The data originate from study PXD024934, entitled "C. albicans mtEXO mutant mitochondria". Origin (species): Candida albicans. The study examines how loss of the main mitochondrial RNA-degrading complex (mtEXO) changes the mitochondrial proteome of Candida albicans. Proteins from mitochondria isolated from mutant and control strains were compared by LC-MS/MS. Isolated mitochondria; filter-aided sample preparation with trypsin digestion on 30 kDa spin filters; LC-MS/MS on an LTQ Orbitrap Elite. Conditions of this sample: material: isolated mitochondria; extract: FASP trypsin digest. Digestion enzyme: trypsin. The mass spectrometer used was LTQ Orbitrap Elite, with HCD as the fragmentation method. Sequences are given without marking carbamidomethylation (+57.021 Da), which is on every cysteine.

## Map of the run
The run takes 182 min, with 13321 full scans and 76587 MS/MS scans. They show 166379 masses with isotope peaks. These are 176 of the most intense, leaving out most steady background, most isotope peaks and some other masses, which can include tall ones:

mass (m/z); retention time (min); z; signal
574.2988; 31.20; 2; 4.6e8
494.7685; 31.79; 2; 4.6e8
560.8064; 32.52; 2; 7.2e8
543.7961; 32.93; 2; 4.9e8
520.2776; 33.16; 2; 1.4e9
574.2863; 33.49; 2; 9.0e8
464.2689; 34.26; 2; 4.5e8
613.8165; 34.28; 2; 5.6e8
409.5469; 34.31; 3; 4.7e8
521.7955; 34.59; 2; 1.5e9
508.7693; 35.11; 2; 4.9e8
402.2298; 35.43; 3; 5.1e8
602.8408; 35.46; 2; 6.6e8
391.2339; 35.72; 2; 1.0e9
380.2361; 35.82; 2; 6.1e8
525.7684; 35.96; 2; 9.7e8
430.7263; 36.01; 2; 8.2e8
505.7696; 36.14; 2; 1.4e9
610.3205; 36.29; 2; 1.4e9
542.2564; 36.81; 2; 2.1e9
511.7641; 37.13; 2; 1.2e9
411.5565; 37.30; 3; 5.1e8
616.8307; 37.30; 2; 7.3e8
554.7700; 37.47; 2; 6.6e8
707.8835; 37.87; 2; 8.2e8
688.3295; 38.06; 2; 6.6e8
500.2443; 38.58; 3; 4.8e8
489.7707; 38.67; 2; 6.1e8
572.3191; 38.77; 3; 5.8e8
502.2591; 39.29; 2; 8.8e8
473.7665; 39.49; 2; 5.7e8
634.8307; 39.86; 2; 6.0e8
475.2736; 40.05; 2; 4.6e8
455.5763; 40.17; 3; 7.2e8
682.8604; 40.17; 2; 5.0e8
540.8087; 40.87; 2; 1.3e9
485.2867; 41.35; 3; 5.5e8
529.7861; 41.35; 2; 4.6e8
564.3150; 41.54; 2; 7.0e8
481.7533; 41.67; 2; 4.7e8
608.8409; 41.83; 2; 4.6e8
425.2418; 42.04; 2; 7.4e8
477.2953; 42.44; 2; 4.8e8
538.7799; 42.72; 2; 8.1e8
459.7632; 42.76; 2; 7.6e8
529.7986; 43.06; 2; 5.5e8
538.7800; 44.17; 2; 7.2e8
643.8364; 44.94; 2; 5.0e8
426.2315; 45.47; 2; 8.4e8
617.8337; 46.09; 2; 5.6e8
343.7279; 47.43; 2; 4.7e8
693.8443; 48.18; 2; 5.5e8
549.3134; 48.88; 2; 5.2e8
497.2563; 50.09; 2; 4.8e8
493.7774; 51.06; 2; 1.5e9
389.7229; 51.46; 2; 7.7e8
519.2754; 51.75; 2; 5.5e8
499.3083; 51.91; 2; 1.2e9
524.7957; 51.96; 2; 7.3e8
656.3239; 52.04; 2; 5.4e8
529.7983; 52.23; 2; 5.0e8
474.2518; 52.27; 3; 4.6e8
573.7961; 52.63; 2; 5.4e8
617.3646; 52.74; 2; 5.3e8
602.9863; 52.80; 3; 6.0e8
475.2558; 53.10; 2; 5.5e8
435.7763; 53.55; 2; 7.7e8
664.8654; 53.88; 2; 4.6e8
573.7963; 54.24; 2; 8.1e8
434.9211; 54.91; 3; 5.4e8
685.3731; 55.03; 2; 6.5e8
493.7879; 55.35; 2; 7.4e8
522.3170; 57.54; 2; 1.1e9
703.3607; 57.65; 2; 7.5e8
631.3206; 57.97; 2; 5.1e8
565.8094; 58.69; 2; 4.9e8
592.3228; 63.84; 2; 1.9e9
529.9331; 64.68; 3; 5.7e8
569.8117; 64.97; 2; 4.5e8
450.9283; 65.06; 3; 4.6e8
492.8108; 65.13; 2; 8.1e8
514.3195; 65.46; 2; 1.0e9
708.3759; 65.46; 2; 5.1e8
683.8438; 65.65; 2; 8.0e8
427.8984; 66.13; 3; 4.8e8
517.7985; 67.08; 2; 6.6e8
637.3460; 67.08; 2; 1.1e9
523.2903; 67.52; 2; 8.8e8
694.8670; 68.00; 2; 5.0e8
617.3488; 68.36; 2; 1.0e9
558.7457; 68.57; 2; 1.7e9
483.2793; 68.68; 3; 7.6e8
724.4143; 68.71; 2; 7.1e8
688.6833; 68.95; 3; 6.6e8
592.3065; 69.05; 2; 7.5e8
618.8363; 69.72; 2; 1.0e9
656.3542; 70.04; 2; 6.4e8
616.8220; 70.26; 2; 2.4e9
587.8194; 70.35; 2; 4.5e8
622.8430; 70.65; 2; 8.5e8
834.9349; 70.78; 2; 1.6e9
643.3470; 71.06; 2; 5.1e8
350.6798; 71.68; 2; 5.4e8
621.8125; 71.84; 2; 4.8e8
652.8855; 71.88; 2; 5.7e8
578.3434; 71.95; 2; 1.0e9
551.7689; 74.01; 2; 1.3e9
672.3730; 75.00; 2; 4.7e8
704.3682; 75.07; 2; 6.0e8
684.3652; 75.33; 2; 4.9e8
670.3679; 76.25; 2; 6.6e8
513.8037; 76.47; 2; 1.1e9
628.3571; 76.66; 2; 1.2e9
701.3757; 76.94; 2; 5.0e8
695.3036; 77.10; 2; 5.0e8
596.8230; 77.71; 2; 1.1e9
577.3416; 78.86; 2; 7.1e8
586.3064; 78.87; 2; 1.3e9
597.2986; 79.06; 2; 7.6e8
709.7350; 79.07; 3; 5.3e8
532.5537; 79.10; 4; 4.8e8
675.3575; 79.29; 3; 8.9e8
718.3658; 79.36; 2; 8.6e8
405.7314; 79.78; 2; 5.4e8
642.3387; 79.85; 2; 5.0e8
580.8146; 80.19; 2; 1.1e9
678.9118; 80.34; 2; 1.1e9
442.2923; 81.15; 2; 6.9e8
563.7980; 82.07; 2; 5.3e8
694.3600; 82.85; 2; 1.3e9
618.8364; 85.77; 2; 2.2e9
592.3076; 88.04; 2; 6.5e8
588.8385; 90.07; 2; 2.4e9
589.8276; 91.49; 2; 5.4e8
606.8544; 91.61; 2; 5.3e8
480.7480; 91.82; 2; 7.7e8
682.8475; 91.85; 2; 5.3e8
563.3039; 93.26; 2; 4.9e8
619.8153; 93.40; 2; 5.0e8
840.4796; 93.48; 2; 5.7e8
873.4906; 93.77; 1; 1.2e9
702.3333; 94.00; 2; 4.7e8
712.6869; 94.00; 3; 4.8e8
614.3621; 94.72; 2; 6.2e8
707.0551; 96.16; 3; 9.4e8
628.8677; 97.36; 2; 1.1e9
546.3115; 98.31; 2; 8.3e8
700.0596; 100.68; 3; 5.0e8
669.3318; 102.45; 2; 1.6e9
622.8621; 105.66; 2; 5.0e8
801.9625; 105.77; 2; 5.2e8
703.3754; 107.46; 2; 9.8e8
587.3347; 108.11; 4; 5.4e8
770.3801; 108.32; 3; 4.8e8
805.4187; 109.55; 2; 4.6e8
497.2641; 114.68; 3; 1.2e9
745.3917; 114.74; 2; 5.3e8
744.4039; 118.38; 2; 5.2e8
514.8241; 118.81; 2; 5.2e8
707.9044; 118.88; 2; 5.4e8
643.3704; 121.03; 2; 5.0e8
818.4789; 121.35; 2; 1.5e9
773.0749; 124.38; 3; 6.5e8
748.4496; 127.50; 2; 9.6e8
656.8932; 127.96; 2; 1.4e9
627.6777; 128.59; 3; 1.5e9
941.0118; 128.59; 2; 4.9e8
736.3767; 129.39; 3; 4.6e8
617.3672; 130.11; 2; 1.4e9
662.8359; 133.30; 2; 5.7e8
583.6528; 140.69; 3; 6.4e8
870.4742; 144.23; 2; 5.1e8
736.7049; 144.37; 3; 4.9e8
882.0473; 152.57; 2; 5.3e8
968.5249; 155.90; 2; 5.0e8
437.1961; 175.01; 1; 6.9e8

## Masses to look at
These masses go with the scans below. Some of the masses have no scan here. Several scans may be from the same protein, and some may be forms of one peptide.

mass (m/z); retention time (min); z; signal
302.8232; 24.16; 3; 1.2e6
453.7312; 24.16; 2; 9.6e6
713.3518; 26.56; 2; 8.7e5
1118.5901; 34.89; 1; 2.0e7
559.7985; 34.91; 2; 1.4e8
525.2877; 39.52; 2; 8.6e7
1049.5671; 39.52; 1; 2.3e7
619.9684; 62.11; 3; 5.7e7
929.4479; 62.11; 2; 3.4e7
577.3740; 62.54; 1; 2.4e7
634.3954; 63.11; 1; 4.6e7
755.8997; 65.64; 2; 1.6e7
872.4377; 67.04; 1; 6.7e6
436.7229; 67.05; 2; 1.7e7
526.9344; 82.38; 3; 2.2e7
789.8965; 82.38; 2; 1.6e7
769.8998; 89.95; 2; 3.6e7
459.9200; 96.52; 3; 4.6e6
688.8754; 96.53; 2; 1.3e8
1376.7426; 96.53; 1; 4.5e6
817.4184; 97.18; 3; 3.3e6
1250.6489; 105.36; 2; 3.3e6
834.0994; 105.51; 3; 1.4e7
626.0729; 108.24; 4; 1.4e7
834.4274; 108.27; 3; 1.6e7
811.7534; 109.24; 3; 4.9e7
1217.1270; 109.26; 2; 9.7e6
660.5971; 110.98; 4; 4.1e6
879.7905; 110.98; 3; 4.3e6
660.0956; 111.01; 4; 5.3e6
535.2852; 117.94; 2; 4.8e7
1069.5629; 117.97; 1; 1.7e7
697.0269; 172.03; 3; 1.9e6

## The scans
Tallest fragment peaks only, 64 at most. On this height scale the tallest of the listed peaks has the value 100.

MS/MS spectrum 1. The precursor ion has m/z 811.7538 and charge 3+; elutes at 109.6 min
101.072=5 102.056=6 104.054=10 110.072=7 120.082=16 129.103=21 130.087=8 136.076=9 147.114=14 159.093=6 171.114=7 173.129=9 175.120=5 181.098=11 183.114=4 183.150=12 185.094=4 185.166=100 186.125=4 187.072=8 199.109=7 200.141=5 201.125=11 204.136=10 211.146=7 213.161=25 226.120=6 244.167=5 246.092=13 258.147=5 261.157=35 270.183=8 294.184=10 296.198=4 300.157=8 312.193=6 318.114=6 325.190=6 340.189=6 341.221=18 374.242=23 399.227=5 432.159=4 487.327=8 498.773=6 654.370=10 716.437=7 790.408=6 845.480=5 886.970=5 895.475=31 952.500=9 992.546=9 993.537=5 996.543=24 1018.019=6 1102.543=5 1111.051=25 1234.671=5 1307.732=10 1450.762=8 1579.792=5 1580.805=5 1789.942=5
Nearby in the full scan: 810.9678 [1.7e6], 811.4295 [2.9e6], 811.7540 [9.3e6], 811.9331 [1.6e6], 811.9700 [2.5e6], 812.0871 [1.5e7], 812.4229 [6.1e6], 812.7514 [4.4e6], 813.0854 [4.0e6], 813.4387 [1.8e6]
Ions assigned:
147.114: y1+ +K
204.136: y2+ +G
261.157: y3+ +G
374.242: y4+ +I
487.327: y5+ +I
244.167: y5++
716.437: y7+ +TQ
845.480: y8+ +E
992.546: y9+ +F
1450.762: y13+
1579.792: y14+ +E
790.408: y14++
1789.942: y16+ +PI
895.475: y16++
952.500: y17++ +N
1018.019: y18++ +M
1111.051: y20++ +GE
213.161: b2+ +VI
270.183: b3+ +G
399.227: b4+ +E
129.103: y1-H2O+
130.087: y1-NH3+
186.125: y2-H2O+
886.970: y16-NH3++
1102.543: y20-NH3++
185.166: a2+
171.114: IG internal
183.150: PI-CO internal
187.072: GE internal
211.146: PI internal
246.092: MN internal
300.157: IGE internal
318.114: GEM internal
325.190: NPI internal
340.189: PIE internal
341.221: IIGG internal
432.159: GEMN internal
101.072: imm. Q
102.056: imm. E
104.054: imm. M
120.082: imm. F
1580.805: y14+ iso1
Call: VIGEMNPIESENKFETQIIGGK (confident)
From: Elongation factor G, mitochondrial (MEF1, Q5AL45)

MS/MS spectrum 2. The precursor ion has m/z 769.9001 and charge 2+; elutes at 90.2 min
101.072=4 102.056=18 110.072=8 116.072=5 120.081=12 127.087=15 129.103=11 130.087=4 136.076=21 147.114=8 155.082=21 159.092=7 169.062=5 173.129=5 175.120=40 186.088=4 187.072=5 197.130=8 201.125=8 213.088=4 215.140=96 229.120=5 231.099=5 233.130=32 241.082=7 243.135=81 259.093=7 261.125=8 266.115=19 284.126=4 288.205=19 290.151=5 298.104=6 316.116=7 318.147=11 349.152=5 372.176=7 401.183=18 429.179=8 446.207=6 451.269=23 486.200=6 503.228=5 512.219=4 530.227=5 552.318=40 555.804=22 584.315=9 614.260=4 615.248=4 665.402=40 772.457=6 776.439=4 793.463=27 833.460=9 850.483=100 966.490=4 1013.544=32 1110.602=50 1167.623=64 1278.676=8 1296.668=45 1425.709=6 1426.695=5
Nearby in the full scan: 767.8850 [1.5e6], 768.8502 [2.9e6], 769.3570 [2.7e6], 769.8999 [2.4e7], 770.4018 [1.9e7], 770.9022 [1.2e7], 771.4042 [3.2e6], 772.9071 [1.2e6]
Ions assigned:
175.120: y1+ +R
288.205: y2+ +I
451.269: y3+ +Y
552.318: y4+ +T
665.402: y5+ +L
793.463: y6+ +Q
850.483: y7+ +G
1013.544: y8+ +Y
1110.602: y9+ +P
555.804: y9++
1167.623: y10+ +G
584.315: y10++
1296.668: y11+ +E
1425.709: y12+ +E
243.135: b2+ +LE
372.176: b3+ +E
776.439: y6-NH3+
833.460: y7-NH3+
215.140: a2+
127.087: GP-CO internal
155.082: GP internal
169.062: EG-H2O internal
186.088: GQ internal
187.072: EG internal
231.099: EE-CO internal
233.130: PY-CO internal
241.082: EE-H2O internal
259.093: EE internal
261.125: PY internal
266.115: EGP-H2O internal
284.126: EGP internal
298.104: EEG-H2O internal
316.116: EEG internal
318.147: GPY internal
349.152: YGQ internal
446.207: PYGQ internal
101.072: imm. Q
102.056: imm. E
136.076: imm. Y
Call: LEEGPYGQLTYIR (confident)
From: Elongation factor G, mitochondrial (MEF1, Q5AL45)

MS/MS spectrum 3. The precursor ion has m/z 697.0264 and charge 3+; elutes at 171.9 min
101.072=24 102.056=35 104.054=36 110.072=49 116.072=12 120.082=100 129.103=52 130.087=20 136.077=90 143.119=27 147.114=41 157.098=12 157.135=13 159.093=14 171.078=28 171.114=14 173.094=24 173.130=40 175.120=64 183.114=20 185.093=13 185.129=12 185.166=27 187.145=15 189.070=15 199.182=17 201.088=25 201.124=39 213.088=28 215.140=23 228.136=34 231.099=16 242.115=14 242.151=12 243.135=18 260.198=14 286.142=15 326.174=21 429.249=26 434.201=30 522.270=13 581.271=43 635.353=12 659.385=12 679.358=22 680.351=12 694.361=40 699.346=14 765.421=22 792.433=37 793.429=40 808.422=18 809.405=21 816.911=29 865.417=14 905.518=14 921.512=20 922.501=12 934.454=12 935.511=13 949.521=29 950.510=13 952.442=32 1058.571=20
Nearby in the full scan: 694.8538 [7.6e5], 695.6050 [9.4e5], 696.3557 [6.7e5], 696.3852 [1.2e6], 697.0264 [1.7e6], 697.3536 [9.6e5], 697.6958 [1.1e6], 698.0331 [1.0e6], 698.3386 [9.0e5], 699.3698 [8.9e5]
Ions assigned:
175.120: y1+ +R
808.422: y6+
921.512: y7+ +L
1058.571: y8+ +H
679.358: y11++ +GEL
816.911: y14++ +SGM
231.099: b2+ +ET
213.088: b2-H2O+
326.174: b3-H2O+
102.056: a1+
104.054: imm. M
110.072: imm. H
136.077: imm. Y
Call: ETIISGMGELHLEIYVER (probable)
From: Elongation factor G, mitochondrial (MEF1, Q5AL45)

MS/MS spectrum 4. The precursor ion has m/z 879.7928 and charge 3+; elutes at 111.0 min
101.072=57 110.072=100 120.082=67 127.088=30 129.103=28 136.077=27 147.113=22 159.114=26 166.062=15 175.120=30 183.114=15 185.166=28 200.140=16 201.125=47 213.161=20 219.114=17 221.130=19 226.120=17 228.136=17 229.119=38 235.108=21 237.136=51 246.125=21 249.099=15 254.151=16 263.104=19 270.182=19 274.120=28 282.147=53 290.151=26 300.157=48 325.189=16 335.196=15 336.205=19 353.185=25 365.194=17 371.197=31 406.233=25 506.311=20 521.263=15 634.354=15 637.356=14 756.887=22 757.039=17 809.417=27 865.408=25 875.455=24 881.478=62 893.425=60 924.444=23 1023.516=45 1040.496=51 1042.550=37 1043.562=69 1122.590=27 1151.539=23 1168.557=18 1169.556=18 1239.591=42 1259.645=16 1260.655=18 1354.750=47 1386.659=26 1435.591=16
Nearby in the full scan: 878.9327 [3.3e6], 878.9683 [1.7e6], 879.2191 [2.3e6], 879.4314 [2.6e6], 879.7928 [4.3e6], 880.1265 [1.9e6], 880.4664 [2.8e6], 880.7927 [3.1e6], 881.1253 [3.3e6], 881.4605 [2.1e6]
Ions assigned:
175.120: y1+ +R
809.417: y7+
924.444: y8+ +D
1023.516: y9+ +V
1122.590: y10+ +V
1259.645: y11+ +H
213.161: b2+ +VL
270.182: b3+ +G
506.311: b5+ +VH
637.356: b6+ +M
353.185: y6-NH3++
1260.655: b12-NH3+
185.166: a2+
336.205: HVV internal
101.072: imm. Q
110.072: imm. H
120.082: imm. F
Call: VLGVHMLINDGQTHVVDSSELAFR (probable)
From: Elongation factor G, mitochondrial (MEF1, Q5AL45)

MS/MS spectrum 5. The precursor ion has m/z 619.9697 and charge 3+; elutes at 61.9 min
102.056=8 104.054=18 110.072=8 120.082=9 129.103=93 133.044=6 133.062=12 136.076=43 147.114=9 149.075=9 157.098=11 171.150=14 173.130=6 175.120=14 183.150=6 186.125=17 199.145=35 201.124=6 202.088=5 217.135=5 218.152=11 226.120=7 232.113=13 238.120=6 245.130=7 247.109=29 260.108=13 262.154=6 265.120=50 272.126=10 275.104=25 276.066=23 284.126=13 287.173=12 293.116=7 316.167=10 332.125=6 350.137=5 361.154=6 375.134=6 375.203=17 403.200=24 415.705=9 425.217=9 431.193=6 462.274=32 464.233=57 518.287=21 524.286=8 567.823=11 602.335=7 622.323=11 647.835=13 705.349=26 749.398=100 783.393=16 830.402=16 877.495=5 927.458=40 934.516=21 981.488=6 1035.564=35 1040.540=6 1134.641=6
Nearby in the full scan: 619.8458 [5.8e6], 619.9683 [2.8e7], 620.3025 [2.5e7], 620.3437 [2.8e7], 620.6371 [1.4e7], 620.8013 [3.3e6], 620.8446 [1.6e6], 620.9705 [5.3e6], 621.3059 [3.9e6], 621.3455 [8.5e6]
Ions assigned:
175.120: y1+ +R
425.217: y3+ +SY
524.286: y4+ +V
749.398: y6+ +PQ
375.203: y6++
877.495: y7+ +K
934.516: y8+ +G
1035.564: y9+ +T
518.287: y9++
1134.641: y10+ +V
567.823: y10++
647.835: y11++ +C
705.349: y12++ +D
783.393: y14++ +GV
293.116: b2+ +EY
350.137: b3+ +G
275.104: b2-H2O+
332.125: b3-H2O+
431.193: b4-H2O+
102.056: a1+
265.120: a2+
129.103: GV-CO internal
157.098: GV internal
173.130: VT-CO internal
186.125: GK internal
201.124: VT internal
226.120: PQ internal
232.113: CV-CO internal
260.108: CV internal
272.126: GVD internal
276.066: DC internal
287.173: TGK internal
361.154: CVT internal
375.134: VDC internal
133.044: imm. C(cam)
136.076: imm. Y
Call: EYGVDCVTGKPQVSYR (confident)
From: Elongation factor G, mitochondrial (MEF1, Q5AL45)

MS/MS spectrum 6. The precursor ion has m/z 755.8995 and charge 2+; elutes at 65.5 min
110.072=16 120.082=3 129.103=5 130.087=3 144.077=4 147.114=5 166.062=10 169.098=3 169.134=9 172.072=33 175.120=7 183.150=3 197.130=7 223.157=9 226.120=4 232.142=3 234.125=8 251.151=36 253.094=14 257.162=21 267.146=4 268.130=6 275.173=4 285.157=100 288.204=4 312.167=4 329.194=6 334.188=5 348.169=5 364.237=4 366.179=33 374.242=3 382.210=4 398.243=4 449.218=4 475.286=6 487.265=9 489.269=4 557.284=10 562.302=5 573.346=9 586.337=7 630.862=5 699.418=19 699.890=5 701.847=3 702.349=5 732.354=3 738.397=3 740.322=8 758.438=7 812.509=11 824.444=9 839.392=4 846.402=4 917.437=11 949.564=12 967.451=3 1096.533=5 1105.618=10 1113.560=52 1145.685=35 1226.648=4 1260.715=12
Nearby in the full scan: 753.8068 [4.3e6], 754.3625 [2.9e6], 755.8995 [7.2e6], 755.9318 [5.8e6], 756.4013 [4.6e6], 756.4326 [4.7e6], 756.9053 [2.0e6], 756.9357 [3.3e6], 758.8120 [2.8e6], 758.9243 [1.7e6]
Ions assigned:
147.114: y1+ +K
275.173: y2+ +Q
374.242: y3+ +V
489.269: y4+ +D
732.354: y6+ +NE
846.402: y7+ +N
917.437: y8+ +A
1113.560: y10+ +PV
557.284: y10++
1226.648: y11+ +I
172.072: b2+ +NG
285.157: b3+ +L
398.243: b4+ +I
129.103: y1-H2O+
130.087: y1-NH3+
1096.533: y10-NH3+
267.146: b3-H2O+
268.130: b3-NH3+
144.077: a2+
257.162: a3+
169.134: PV-CO internal
197.130: PV internal
382.210: PVAN internal
Call: NGLIPVANNEDVQK (confident)
From: Translocation protein SEC62 (SEC62, Q5AI21)

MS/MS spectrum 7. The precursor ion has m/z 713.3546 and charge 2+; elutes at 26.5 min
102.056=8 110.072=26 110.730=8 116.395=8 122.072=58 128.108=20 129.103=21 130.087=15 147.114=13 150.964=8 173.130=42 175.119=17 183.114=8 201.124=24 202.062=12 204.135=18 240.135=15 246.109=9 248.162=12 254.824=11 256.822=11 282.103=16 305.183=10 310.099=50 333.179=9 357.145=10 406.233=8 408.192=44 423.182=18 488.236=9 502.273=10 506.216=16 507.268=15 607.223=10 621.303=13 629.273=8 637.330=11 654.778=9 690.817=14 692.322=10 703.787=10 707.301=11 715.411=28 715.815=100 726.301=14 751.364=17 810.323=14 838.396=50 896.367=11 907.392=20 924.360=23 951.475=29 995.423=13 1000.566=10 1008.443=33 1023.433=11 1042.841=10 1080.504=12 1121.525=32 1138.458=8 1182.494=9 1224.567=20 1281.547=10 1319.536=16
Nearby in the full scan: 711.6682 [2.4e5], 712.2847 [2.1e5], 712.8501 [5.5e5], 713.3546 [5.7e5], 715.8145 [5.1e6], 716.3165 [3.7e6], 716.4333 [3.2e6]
Ions assigned:
147.114: y1+ +K
204.135: y2+ +G
305.183: y3+ +T
406.233: y4+ +T
751.364: y8+
838.396: y9+ +S
951.475: y10+ +L
1080.504: y11+ +E
1224.567: y13+ +GS
201.124: b2+ +VT
129.103: y1-H2O+
130.087: y1-NH3+
183.114: b2-H2O+
240.135: b3-H2O+
173.130: a2+
246.109: TGS internal
102.056: imm. E
Call: VTGSELSNGSSTTGK with an M+1 precursor (confident)
From: Translocation protein SEC62 (SEC62, Q5AI21)

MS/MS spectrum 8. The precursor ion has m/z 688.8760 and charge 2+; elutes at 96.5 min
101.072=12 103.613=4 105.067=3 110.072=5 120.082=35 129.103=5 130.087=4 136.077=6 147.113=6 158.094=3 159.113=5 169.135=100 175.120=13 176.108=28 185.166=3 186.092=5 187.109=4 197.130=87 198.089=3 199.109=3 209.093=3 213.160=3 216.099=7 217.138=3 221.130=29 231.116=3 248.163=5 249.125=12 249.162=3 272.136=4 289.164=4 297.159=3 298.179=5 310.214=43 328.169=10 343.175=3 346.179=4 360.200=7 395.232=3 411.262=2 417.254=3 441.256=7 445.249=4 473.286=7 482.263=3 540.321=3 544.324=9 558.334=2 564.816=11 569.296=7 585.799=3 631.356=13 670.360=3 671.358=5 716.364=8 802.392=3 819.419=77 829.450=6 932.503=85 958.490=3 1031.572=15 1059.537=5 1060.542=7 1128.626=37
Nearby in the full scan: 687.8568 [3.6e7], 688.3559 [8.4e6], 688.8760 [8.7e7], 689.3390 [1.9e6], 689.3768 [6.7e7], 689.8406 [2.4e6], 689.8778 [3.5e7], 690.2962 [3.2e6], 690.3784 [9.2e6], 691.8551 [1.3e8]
Ions assigned:
175.120: y1+ +R
289.164: y2+ +N
360.200: y3+ +A
473.286: y4+ +L
544.324: y5+ +A
631.356: y6+ +S
819.419: y8+ +MG
932.503: y9+ +L
1031.572: y10+ +V
1128.626: y11+ +P
564.816: y11++
249.125: b2+ +FT
346.179: b3+ +P
445.249: b4+ +V
558.334: b5+ +L
158.094: y1-NH3+
272.136: y2-NH3+
343.175: y3-NH3+
802.392: y8-NH3+
231.116: b2-H2O+
328.169: b3-H2O+
540.321: b5-H2O+
671.358: b6-H2O+
221.130: a2+
417.254: a4+
169.135: PV-CO internal
185.166: VL-CO internal
197.130: PV internal
198.089: GSA-H2O internal
199.109: TP internal
213.160: VL internal
216.099: GSA internal
298.179: TPV internal
310.214: PVL internal
411.262: TPVL internal
441.256: PVLM internal
120.082: imm. F
Call: FTPVLMGSALANR (confident)
From: Elongation factor G, mitochondrial (MEF1, Q5AL45)
Looks chimeric with: VSQTELFSSFTK, 2+, precursor 687.36. Ions: y1+ 147.113, b2+ 187.109, y2+ 248.163, y3+ 395.232, y4+ 482.263, y5+ 569.296, y6+ 716.364, y7+ 829.450, y8+ 958.490, y9+ 1059.537

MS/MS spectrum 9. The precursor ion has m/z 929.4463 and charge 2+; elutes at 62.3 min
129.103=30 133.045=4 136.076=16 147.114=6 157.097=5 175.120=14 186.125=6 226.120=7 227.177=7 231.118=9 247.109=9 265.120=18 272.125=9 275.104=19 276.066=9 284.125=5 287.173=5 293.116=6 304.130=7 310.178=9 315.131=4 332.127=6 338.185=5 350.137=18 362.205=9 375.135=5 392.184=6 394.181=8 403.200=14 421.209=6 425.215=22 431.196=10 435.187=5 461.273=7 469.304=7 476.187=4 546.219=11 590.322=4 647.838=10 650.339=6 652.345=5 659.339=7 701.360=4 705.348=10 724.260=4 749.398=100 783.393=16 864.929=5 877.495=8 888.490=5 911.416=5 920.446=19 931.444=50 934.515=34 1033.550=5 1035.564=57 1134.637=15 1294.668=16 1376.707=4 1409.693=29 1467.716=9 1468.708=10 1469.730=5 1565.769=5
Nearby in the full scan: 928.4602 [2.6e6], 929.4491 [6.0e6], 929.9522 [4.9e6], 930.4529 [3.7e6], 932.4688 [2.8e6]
Same neutral mass as scan 5, at another charge and at about the same time. The peaks in common include scan 5's y6+, y7+, y8+, y9+, y10+, y11++, y12++ and y14++.
Ions assigned:
175.120: y1+ +R
338.185: y2+ +Y
425.215: y3+ +S
652.345: y5+ +QV
749.398: y6+ +P
877.495: y7+ +K
934.515: y8+ +G
1035.564: y9+ +T
1134.637: y10+ +V
1294.668: y11+ +C
647.838: y11++
1409.693: y12+ +D
705.348: y12++
1565.769: y14+ +GV
783.393: y14++
864.929: y15++ +Y
293.116: b2+ +EY
350.137: b3+ +G
724.260: b6+ +VDC
275.104: b2-H2O+
332.127: b3-H2O+
431.196: b4-H2O+
546.219: b5-H2O+
265.120: a2+
920.446: p-H2O++
129.103: GV-CO internal
157.097: GV internal
186.125: GK internal
226.120: PQ internal
272.125: GVD internal
276.066: DC internal
287.173: TGK internal
375.135: VDC internal
435.187: YGVD internal
476.187: DCVT internal
133.045: imm. C(cam)
136.076: imm. Y
Call: EYGVDCVTGKPQVSYR (confident)
From: Elongation factor G, mitochondrial (MEF1, Q5AL45)

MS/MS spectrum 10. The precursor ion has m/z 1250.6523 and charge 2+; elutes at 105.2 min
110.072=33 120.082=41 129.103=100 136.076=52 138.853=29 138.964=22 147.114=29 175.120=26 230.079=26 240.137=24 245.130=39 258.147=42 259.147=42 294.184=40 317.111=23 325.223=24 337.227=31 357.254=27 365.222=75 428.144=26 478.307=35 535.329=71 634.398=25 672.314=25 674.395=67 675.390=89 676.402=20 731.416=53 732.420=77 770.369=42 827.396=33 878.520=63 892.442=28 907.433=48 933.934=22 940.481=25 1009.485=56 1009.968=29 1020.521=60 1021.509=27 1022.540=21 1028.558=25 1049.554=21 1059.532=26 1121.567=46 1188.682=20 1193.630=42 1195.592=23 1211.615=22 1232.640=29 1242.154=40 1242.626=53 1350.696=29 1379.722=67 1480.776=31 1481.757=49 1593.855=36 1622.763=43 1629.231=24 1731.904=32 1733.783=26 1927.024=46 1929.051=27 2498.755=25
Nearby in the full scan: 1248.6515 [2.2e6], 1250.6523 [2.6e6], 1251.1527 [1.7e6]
Ions assigned:
147.114: y1+ +K
294.184: y2+ +F
365.222: y3+ +A
478.307: y4+ +L
535.329: y5+ +G
634.398: y6+ +V
878.520: y8+ +PF
1379.722: y13+
1480.776: y14+ +T
1593.855: y15+ +L
1927.024: y18+ +PVH
230.079: b2+ +DN
317.111: b3+ +S
770.369: b7+
907.433: b8+ +H
1020.521: b9+ +L
1121.567: b10+ +T
1622.763: b15+
129.103: y1-H2O+
428.144: b4-H2O+
1059.532: b20-H2O++
1242.154: p-NH3++
110.072: imm. H
120.082: imm. F
Call: DNSEKPVHLTPSTSEPFVGLAFK (confident)
From: Elongation factor G, mitochondrial (MEF1, Q5AL45)

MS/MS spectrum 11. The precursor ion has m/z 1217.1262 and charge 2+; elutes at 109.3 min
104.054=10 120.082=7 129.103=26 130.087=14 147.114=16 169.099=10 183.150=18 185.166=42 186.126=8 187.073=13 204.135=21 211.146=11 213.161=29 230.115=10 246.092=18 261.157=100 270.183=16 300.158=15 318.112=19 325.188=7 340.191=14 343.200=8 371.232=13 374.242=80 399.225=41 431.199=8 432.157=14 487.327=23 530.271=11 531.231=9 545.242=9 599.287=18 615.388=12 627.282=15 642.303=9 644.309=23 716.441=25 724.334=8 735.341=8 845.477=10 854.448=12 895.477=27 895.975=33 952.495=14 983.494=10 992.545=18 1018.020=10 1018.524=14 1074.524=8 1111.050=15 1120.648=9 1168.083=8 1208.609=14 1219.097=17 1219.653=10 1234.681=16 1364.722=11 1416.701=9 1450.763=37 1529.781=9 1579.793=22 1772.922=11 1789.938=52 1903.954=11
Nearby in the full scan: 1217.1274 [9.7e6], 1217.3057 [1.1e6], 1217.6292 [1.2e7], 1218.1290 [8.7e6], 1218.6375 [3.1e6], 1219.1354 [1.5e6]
Same neutral mass as scan 1, at another charge and at about the same time. The peaks in common include that scan's y9+, y13+, y14+, y16+, y16++, y17++, y18++ and y20++.
Ions assigned:
147.114: y1+ +K
204.135: y2+ +G
261.157: y3+ +G
374.242: y4+ +I
487.327: y5+ +I
615.388: y6+ +Q
716.441: y7+ +T
845.477: y8+ +E
992.545: y9+ +F
1120.648: y10+ +K
1234.681: y11+ +N
1450.763: y13+ +SE
1579.793: y14+ +E
1789.938: y16+ +PI
895.477: y16++
952.495: y17++ +N
1018.020: y18++ +M
1111.050: y20++ +GE
213.161: b2+ +VI
270.183: b3+ +G
399.225: b4+ +E
530.271: b5+ +M
644.309: b6+ +N
854.448: b8+ +PI
983.494: b9+ +E
129.103: y1-H2O+
130.087: y1-NH3+
186.126: y2-H2O+
1772.922: y16-NH3+
627.282: b6-NH3+
724.334: b7-NH3+
185.166: a2+
371.232: a4+
1208.609: p-NH3++
183.150: PI-CO internal
187.073: GE internal
211.146: PI internal
230.115: TQ internal
246.092: MN internal
300.158: IGE internal
318.112: GEM internal
325.188: NPI internal
340.191: PIE internal
343.200: TQI internal
431.199: IGEM internal
432.157: GEMN internal
104.054: imm. M
120.082: imm. F
895.975: y16++ iso1
1018.524: y18++ iso1
Call: VIGEMNPIESENKFETQIIGGK (confident)
From: Elongation factor G, mitochondrial (MEF1, Q5AL45)

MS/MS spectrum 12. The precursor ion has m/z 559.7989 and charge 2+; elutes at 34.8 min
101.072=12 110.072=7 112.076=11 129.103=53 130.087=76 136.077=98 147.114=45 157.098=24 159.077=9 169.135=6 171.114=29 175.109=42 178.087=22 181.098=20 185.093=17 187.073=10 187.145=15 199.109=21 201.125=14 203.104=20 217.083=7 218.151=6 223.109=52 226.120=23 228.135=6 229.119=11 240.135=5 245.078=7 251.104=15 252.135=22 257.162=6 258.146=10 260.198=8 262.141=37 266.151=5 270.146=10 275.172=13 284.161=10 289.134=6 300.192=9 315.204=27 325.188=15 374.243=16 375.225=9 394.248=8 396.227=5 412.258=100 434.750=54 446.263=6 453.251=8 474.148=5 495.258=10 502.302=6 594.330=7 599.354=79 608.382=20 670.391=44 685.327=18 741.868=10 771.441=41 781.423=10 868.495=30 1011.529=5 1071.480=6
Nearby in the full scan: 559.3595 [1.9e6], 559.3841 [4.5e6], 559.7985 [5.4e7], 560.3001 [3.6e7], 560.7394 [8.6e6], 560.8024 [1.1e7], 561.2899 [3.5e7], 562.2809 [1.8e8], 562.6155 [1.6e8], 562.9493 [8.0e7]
Ions assigned:
147.114: y1+ +K
275.172: y2+ +Q
374.243: y3+ +V
502.302: y4+ +Q
599.354: y5+ +P
670.391: y6+ +A
771.441: y7+ +T
868.495: y8+ +P
434.750: y8++
251.104: b2+ +YS
129.103: y1-H2O+
130.087: y1-NH3+
257.162: y2-H2O+
258.146: y2-NH3+
223.109: a2+
157.098: SP-CO internal
171.114: PT-CO internal
181.098: PT-H2O internal
185.093: SP internal
199.109: PT internal
226.120: PQ internal
228.135: QV internal
252.135: PTA-H2O internal
270.146: PTA internal
325.188: PQV internal
396.227: APQV internal
453.251: PQVQ internal
495.258: PTAPQ internal
594.330: PTAPQV internal
101.072: imm. Q
136.077: imm. Y
Call: YSPTAPQVQK (confident)
From: Elongation factor G, mitochondrial (MEF1, Q5AL45)

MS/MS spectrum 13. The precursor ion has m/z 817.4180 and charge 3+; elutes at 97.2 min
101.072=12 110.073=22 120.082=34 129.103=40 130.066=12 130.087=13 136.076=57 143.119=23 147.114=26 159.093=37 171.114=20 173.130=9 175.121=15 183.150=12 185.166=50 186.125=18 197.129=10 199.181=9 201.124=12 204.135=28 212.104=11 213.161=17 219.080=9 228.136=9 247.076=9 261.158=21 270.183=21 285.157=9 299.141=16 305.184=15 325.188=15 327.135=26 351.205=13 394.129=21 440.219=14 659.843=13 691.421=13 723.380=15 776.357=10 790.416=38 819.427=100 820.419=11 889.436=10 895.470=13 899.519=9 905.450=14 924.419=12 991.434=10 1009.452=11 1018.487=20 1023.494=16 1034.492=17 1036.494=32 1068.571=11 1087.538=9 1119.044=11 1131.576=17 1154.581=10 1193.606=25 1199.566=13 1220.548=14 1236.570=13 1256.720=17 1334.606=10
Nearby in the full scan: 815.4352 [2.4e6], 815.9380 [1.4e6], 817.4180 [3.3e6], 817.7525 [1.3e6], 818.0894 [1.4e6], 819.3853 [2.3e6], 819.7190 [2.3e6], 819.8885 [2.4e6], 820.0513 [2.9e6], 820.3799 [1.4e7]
Ions assigned:
147.114: y1+ +K
204.135: y2+ +G
261.158: y3+ +G
790.416: y14++
895.470: y16++ +PI
1119.044: y20++
213.161: b2+ +VI
270.183: b3+ +G
129.103: y1-H2O+
130.087: y1-NH3+
186.125: y2-H2O+
185.166: a2+
228.136: IGG internal
325.188: NPI internal
101.072: imm. Q
120.082: imm. F
Call: VIGEM[Oxidation]NPIESENKFETQIIGGK with an M+1 precursor (probable)
From: Elongation factor G, mitochondrial (MEF1, Q5AL45)

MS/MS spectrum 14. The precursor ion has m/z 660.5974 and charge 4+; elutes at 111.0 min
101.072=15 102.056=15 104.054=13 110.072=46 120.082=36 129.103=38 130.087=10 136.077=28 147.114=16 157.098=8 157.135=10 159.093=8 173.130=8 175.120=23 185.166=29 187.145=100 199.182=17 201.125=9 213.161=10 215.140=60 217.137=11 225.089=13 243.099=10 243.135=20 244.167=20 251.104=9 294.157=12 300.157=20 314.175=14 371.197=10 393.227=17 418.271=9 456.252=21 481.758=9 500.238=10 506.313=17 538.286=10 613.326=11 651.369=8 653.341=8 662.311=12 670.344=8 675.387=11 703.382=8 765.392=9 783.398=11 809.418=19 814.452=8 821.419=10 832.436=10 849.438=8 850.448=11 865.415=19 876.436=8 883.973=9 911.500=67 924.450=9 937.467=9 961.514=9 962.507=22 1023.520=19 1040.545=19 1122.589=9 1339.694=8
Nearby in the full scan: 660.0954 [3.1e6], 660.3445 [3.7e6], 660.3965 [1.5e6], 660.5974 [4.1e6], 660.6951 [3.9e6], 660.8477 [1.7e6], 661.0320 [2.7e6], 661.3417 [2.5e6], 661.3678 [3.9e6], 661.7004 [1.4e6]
Ions assigned:
175.120: y1+ +R
393.227: y3+ +AF
809.418: y7+
924.450: y8+ +D
1023.520: y9+ +V
1122.589: y10+ +V
213.161: b2+ +VL
506.313: b5+ +GVH
538.286: b10-NH3++
185.166: a2+
294.157: GVH internal
314.175: VVD internal
456.252: LIND internal
101.072: imm. Q
102.056: imm. E
104.054: imm. M
110.072: imm. H
120.082: imm. F
Call: VLGVHMLINDGQTHVVDSSELAFR with an M+2 precursor (probable)
From: Elongation factor G, mitochondrial (MEF1, Q5AL45)

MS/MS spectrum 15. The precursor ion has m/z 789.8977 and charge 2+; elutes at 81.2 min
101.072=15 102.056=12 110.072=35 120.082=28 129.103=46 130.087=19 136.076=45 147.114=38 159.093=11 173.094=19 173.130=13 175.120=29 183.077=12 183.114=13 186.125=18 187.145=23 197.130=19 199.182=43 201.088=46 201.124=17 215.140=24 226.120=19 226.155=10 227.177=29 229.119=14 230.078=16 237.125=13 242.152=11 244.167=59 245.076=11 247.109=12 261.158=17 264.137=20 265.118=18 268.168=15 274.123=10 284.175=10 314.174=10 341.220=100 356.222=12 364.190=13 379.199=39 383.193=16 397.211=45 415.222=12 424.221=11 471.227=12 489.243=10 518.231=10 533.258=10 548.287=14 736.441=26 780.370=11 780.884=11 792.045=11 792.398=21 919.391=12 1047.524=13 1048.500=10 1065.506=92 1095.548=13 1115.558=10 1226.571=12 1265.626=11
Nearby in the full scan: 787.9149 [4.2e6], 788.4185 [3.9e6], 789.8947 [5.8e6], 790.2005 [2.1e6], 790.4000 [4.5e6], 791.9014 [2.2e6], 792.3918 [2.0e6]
Ions assigned:
147.114: y1+ +K
284.175: y2+ +H
548.287: y4+ +YT
1065.506: y9+
533.258: y9++
1265.626: y11+ +TV
201.088: b2+ +EA
314.174: b3+ +I
415.222: b4+ +T
129.103: y1-H2O+
130.087: y1-NH3+
183.077: b2-H2O+
397.211: b4-H2O+
102.056: a1+
173.094: a2+
518.231: PSAFD internal
110.072: imm. H
120.082: imm. F
136.076: imm. Y
Call: EAITVPSAFDYTHK (confident)
From: Elongation factor G, mitochondrial (MEF1, Q5AL45)

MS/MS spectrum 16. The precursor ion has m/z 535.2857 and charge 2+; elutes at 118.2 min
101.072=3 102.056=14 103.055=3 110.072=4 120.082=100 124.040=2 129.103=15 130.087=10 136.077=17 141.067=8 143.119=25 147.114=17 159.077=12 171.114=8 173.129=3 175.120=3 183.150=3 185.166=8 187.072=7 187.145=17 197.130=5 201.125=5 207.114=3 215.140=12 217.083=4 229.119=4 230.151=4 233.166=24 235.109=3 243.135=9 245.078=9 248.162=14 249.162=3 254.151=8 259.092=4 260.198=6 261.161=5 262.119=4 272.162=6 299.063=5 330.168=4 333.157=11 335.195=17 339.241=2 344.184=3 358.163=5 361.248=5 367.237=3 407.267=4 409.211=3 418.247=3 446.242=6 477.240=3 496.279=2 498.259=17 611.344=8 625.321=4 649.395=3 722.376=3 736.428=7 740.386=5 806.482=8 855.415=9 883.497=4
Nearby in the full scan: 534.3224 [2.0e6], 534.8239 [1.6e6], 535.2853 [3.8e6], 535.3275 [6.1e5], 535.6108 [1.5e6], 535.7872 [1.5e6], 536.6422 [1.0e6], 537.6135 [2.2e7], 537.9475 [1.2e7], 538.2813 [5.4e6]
Ions assigned:
147.114: y1+ +K
260.198: y2+ +L
407.267: y3+ +F
649.395: y5+ +LE
736.428: y6+ +S
883.497: y7+ +F
187.072: b2+ +GE
129.103: y1-H2O+
130.087: y1-NH3+
498.259: y8-NH3++
159.077: a2+
330.168: SLE internal
477.240: EFSL internal
102.056: imm. E
120.082: imm. F
Call: GEFSLEFLK (confident)
From: Elongation factor G, mitochondrial (MEF1, Q5AL45)

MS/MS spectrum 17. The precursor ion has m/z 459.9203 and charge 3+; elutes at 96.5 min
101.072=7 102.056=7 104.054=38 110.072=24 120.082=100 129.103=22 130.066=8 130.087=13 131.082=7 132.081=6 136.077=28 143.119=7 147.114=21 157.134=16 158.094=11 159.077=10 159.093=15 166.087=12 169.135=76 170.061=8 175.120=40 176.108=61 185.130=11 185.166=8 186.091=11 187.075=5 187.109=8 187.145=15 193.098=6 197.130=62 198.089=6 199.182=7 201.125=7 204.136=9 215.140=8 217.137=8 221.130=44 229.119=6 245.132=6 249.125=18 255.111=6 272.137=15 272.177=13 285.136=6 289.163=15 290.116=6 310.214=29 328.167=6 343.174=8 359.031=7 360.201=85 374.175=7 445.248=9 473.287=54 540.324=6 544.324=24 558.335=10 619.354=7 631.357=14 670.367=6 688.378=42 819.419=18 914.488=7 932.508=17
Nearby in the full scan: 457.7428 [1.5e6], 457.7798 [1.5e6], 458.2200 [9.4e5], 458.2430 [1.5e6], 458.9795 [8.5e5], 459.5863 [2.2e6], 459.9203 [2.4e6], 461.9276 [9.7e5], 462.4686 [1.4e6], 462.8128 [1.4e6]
Ions assigned:
175.120: y1+ +R
289.163: y2+ +N
360.201: y3+ +A
473.287: y4+ +L
544.324: y5+ +A
631.357: y6+ +S
688.378: y7+ +G
819.419: y8+ +M
932.508: y9+ +L
249.125: b2+ +FT
445.248: b4+ +PV
558.335: b5+ +L
158.094: y1-NH3+
272.137: y2-NH3+
343.174: y3-NH3+
670.367: y7-H2O+
914.488: y9-H2O+
328.167: b3-H2O+
540.324: b5-H2O+
221.130: a2+
131.082: SA-CO internal
157.134: AL-CO internal
159.077: SA internal
169.135: PV-CO internal
185.130: AL internal
197.130: PV internal
217.137: LM-CO internal
245.132: LM internal
310.214: PVL internal
104.054: imm. M
120.082: imm. F
Call: FTPVLMGSALANR with an M+1 precursor (confident)
From: Elongation factor G, mitochondrial (MEF1, Q5AL45)

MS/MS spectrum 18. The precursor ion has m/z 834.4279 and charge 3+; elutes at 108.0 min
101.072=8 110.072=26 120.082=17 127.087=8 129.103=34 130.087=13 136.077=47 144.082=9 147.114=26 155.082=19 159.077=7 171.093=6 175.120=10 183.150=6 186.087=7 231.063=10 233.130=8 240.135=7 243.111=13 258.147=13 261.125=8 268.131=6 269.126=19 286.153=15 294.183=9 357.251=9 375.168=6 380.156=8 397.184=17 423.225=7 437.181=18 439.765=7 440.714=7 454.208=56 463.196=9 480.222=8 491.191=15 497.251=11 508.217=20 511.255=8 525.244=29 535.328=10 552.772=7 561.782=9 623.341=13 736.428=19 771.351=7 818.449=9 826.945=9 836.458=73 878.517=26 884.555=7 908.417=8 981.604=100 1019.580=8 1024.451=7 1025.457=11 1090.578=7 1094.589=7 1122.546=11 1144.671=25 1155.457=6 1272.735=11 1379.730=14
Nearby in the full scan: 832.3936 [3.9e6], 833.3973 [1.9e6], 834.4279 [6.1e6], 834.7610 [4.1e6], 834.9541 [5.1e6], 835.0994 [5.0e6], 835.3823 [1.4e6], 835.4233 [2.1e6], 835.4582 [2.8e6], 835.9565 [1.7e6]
Compared with scan 10, the neutral mass is about 0.97 Da heavier. The peaks in common include that scan's y1+, y2+, y5+, y8+ and y13+. Moved by the same mass: scan 10's b7+ to 771.351, b8+ to 908.417, b10+ to 1122.546.
Ions assigned:
147.114: y1+ +K
294.183: y2+ +F
535.328: y5+ +GLA
878.517: y8+ +PFV
439.765: y8++
1094.589: y10+ +SE
1379.730: y13+ +PST
231.063: b2+ +DN[Deamidated]
771.351: b7+
908.417: b8+ +H
511.255: b9++ +L
1122.546: b10+ +T
561.782: b10++
129.103: y1-H2O+
130.087: y1-NH3+
552.772: b10-H2O++
110.072: imm. H
120.082: imm. F
Call: DN[Deamidated]SEKPVHLTPSTSEPFVGLAFK (probable)
From: Elongation factor G, mitochondrial (MEF1, Q5AL45)

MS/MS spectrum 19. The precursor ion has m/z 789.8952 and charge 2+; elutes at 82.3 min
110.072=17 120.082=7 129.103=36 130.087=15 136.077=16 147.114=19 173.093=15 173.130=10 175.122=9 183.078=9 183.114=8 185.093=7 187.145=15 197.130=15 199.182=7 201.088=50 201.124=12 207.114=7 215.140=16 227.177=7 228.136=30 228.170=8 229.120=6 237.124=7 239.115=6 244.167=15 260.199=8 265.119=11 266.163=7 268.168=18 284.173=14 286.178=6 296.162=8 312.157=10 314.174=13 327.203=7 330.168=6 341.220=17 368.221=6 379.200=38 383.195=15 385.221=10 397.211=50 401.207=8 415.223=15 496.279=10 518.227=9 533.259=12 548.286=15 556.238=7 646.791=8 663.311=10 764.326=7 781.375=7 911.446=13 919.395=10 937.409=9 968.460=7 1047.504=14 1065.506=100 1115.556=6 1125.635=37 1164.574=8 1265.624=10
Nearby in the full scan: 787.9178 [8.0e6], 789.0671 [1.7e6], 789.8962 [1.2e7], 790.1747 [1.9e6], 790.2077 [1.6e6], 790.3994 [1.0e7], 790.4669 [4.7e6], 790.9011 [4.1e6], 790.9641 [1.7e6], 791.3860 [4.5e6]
Same precursor as scan 15. Recurring here: scan 15's b3+, b4+, y1+, y2+, y4+, y9+, y9++ and y11+.
Ions assigned:
147.114: y1+ +K
284.173: y2+ +H
385.221: y3+ +T
548.286: y4+ +Y
663.311: y5+ +D
968.460: y8+ +SAF
1065.506: y9+ +P
533.259: y9++
1164.574: y10+ +V
1265.624: y11+ +T
201.088: b2+ +EA
314.174: b3+ +I
415.223: b4+ +T
129.103: y1-H2O+
130.087: y1-NH3+
266.163: y2-H2O+
1047.504: y9-H2O+
183.078: b2-H2O+
296.162: b3-H2O+
397.211: b4-H2O+
496.279: b5-H2O+
173.093: a2+
286.178: a3+
173.130: TV-CO internal
183.114: TV-H2O internal
185.093: PS internal
187.145: IT-CO internal
197.130: VP internal
201.124: TV internal
215.140: IT internal
237.124: YT-CO internal
239.115: TH internal
265.119: YT internal
518.227: PSAFD internal
110.072: imm. H
120.082: imm. F
136.077: imm. Y
Call: EAITVPSAFDYTHK (confident)
From: Elongation factor G, mitochondrial (MEF1, Q5AL45)

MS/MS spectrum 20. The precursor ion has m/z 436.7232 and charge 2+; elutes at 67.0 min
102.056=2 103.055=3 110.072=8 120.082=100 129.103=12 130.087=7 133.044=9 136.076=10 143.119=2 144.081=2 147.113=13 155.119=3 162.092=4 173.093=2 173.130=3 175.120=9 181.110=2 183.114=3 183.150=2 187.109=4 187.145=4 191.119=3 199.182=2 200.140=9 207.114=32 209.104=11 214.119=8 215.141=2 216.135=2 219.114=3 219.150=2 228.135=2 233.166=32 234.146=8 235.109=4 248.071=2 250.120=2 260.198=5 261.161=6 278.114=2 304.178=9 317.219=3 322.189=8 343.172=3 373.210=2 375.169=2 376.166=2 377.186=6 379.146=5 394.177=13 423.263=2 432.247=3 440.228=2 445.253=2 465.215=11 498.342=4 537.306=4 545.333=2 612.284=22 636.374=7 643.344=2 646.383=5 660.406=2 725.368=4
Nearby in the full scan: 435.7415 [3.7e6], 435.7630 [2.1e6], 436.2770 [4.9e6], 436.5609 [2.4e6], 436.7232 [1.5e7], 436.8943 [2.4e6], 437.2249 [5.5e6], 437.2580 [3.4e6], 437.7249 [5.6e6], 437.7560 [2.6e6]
Ions assigned:
147.113: y1+ +K
234.146: y2+ +S
394.177: y3+ +C
465.215: y4+ +A
612.284: y5+ +F
725.368: y6+ +L
261.161: b2+ +FL
129.103: y1-H2O+
130.087: y1-NH3+
216.135: y2-H2O+
376.166: y3-H2O+
233.166: a2+
191.119: FA-CO internal
219.114: FA internal
248.071: CS internal
379.146: FAC internal
120.082: imm. F
133.044: imm. C(cam)
Call: FLFACSK (confident)
From: Elongation factor G, mitochondrial (MEF1, Q5AL45)

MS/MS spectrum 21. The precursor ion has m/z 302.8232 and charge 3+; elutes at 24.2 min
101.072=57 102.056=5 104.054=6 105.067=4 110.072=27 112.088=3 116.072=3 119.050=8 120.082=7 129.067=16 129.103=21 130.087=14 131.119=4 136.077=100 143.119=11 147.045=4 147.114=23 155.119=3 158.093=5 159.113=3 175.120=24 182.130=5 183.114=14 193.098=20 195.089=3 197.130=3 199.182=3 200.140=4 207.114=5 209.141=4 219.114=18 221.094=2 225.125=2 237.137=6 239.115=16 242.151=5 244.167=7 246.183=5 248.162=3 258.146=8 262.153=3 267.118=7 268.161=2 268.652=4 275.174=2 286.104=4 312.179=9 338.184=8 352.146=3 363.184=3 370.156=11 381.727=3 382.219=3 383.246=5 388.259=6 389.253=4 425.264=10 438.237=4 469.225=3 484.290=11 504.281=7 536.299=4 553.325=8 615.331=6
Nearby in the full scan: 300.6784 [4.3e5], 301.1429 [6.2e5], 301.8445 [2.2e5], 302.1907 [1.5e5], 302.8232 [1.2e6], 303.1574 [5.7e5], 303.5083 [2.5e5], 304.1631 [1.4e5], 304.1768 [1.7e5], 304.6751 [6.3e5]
Ions assigned:
147.114: y1+ +K
246.183: y2+ +V
383.246: y3+ +H
484.290: y4+ +T
615.331: y5+ +M
129.067: b2+ +GA
129.103: y1-H2O+
130.087: y1-NH3+
101.072: a2+
209.141: HV-CO internal
237.137: HV internal
239.115: TH internal
338.184: THV internal
352.146: MTH-H2O internal
370.156: MTH internal
469.225: MTHV internal
104.054: imm. M
110.072: imm. H
136.077: imm. Y
Call: GAYMTHVK (confident)
From: Elongation factor G, mitochondrial (MEF1, Q5AL45)

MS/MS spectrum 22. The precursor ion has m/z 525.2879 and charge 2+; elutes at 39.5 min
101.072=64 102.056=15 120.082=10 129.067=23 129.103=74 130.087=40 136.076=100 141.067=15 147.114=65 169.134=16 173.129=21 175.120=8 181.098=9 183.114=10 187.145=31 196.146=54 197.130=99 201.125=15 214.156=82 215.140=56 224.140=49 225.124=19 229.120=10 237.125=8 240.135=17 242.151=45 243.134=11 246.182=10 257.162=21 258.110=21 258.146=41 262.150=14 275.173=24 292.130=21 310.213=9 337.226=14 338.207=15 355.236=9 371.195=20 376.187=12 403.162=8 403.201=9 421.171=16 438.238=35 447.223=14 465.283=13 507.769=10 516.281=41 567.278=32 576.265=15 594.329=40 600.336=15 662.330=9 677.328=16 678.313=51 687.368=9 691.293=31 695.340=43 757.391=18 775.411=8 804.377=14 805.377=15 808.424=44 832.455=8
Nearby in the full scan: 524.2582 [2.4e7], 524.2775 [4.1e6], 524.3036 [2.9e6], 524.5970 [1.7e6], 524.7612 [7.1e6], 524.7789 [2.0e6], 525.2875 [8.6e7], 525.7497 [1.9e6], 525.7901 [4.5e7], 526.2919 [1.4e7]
Ions assigned:
147.114: y1+ +K
275.173: y2+ +Q
438.238: y3+ +Y
567.278: y4+ +E
695.340: y5+ +Q
808.424: y6+ +I
242.151: b2+ +QL
355.236: b3+ +I
129.103: y1-H2O+
130.087: y1-NH3+
257.162: y2-H2O+
258.146: y2-NH3+
677.328: y5-H2O+
678.313: y5-NH3+
224.140: b2-H2O+
225.124: b2-NH3+
337.226: b3-H2O+
338.207: b3-NH3+
465.283: b4-H2O+
594.329: b5-H2O+
757.391: b6-H2O+
101.072: a1+
214.156: a2+
516.281: p-H2O++
258.110: QE internal
292.130: YQ internal
371.195: IQE internal
403.162: QEY-H2O internal
421.171: QEY internal
102.056: imm. E
136.076: imm. Y
Call: QLIQEYQK (confident)
From: Elongation factor G, mitochondrial (MEF1, Q5AL45)
Looks chimeric with: ELLDEANDK, 2+, precursor 523.76. Ions: b2+ 243.134, y3+ 376.187, y4+ 447.223, y5+ 576.265, y6+ 691.293, y7+ 804.377

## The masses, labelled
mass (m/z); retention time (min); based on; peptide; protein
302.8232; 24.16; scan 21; GAYMTHVK; MEF1
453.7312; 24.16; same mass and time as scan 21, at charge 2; GAYMTHVK; MEF1
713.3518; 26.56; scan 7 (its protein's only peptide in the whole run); VTGSELSNGSSTTGK with an M+1 precursor; SEC62 (rests on one peptide)
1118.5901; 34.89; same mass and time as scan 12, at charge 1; YSPTAPQVQK; MEF1
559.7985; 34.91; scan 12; YSPTAPQVQK; MEF1
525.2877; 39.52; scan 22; QLIQEYQK; MEF1
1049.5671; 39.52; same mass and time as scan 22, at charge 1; QLIQEYQK; MEF1
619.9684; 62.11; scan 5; EYGVDCVTGKPQVSYR; MEF1
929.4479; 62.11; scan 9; EYGVDCVTGKPQVSYR; MEF1
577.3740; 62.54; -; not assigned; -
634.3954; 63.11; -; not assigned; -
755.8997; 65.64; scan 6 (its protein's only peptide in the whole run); NGLIPVANNEDVQK; SEC62 (rests on one peptide)
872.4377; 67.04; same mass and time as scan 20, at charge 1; FLFACSK; MEF1
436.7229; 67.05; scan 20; FLFACSK; MEF1
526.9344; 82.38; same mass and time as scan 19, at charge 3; EAITVPSAFDYTHK; MEF1
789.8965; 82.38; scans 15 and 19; EAITVPSAFDYTHK; MEF1
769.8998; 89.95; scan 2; LEEGPYGQLTYIR; MEF1
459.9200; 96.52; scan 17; FTPVLMGSALANR with an M+1 precursor; MEF1
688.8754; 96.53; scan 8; FTPVLMGSALANR; MEF1
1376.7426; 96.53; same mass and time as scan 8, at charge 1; FTPVLMGSALANR; MEF1
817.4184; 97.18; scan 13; VIGEM[Oxidation]NPIESENKFETQIIGGK with an M+1 precursor; MEF1
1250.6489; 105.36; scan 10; DNSEKPVHLTPSTSEPFVGLAFK; MEF1
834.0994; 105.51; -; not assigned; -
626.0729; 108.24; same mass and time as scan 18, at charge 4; DN[Deamidated]SEKPVHLTPSTSEPFVGLAFK; MEF1
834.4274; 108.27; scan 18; DN[Deamidated]SEKPVHLTPSTSEPFVGLAFK; MEF1
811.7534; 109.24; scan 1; VIGEMNPIESENKFETQIIGGK; MEF1
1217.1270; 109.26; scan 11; VIGEMNPIESENKFETQIIGGK; MEF1
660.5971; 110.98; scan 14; VLGVHMLINDGQTHVVDSSELAFR with an M+2 precursor; MEF1
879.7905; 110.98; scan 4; VLGVHMLINDGQTHVVDSSELAFR; MEF1
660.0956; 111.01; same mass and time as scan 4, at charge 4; VLGVHMLINDGQTHVVDSSELAFR; MEF1
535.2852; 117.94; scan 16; GEFSLEFLK; MEF1
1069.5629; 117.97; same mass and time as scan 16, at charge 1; GEFSLEFLK; MEF1
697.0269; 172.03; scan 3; ETIISGMGELHLEIYVER; MEF1

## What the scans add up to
- Scans 1, 2, 3, 4, 5, 8, 9, 10, 11, 12, 13, 14, 15, 16, 17, 18, 19, 20, 21 and 22: 13 peptides of Elongation factor G, mitochondrial (MEF1, Q5AL45). These scans cover residues 318-330, 359-394, 403-410, 512-529, 533-562, 574-595, 600-606, 622-645 and 729-755 of its 761 residues.
- Scans 6 and 7: 2 peptides of Translocation protein SEC62 (SEC62, Q5AI21). These scans cover residues 76-89 and 269-283 of its 293 residues.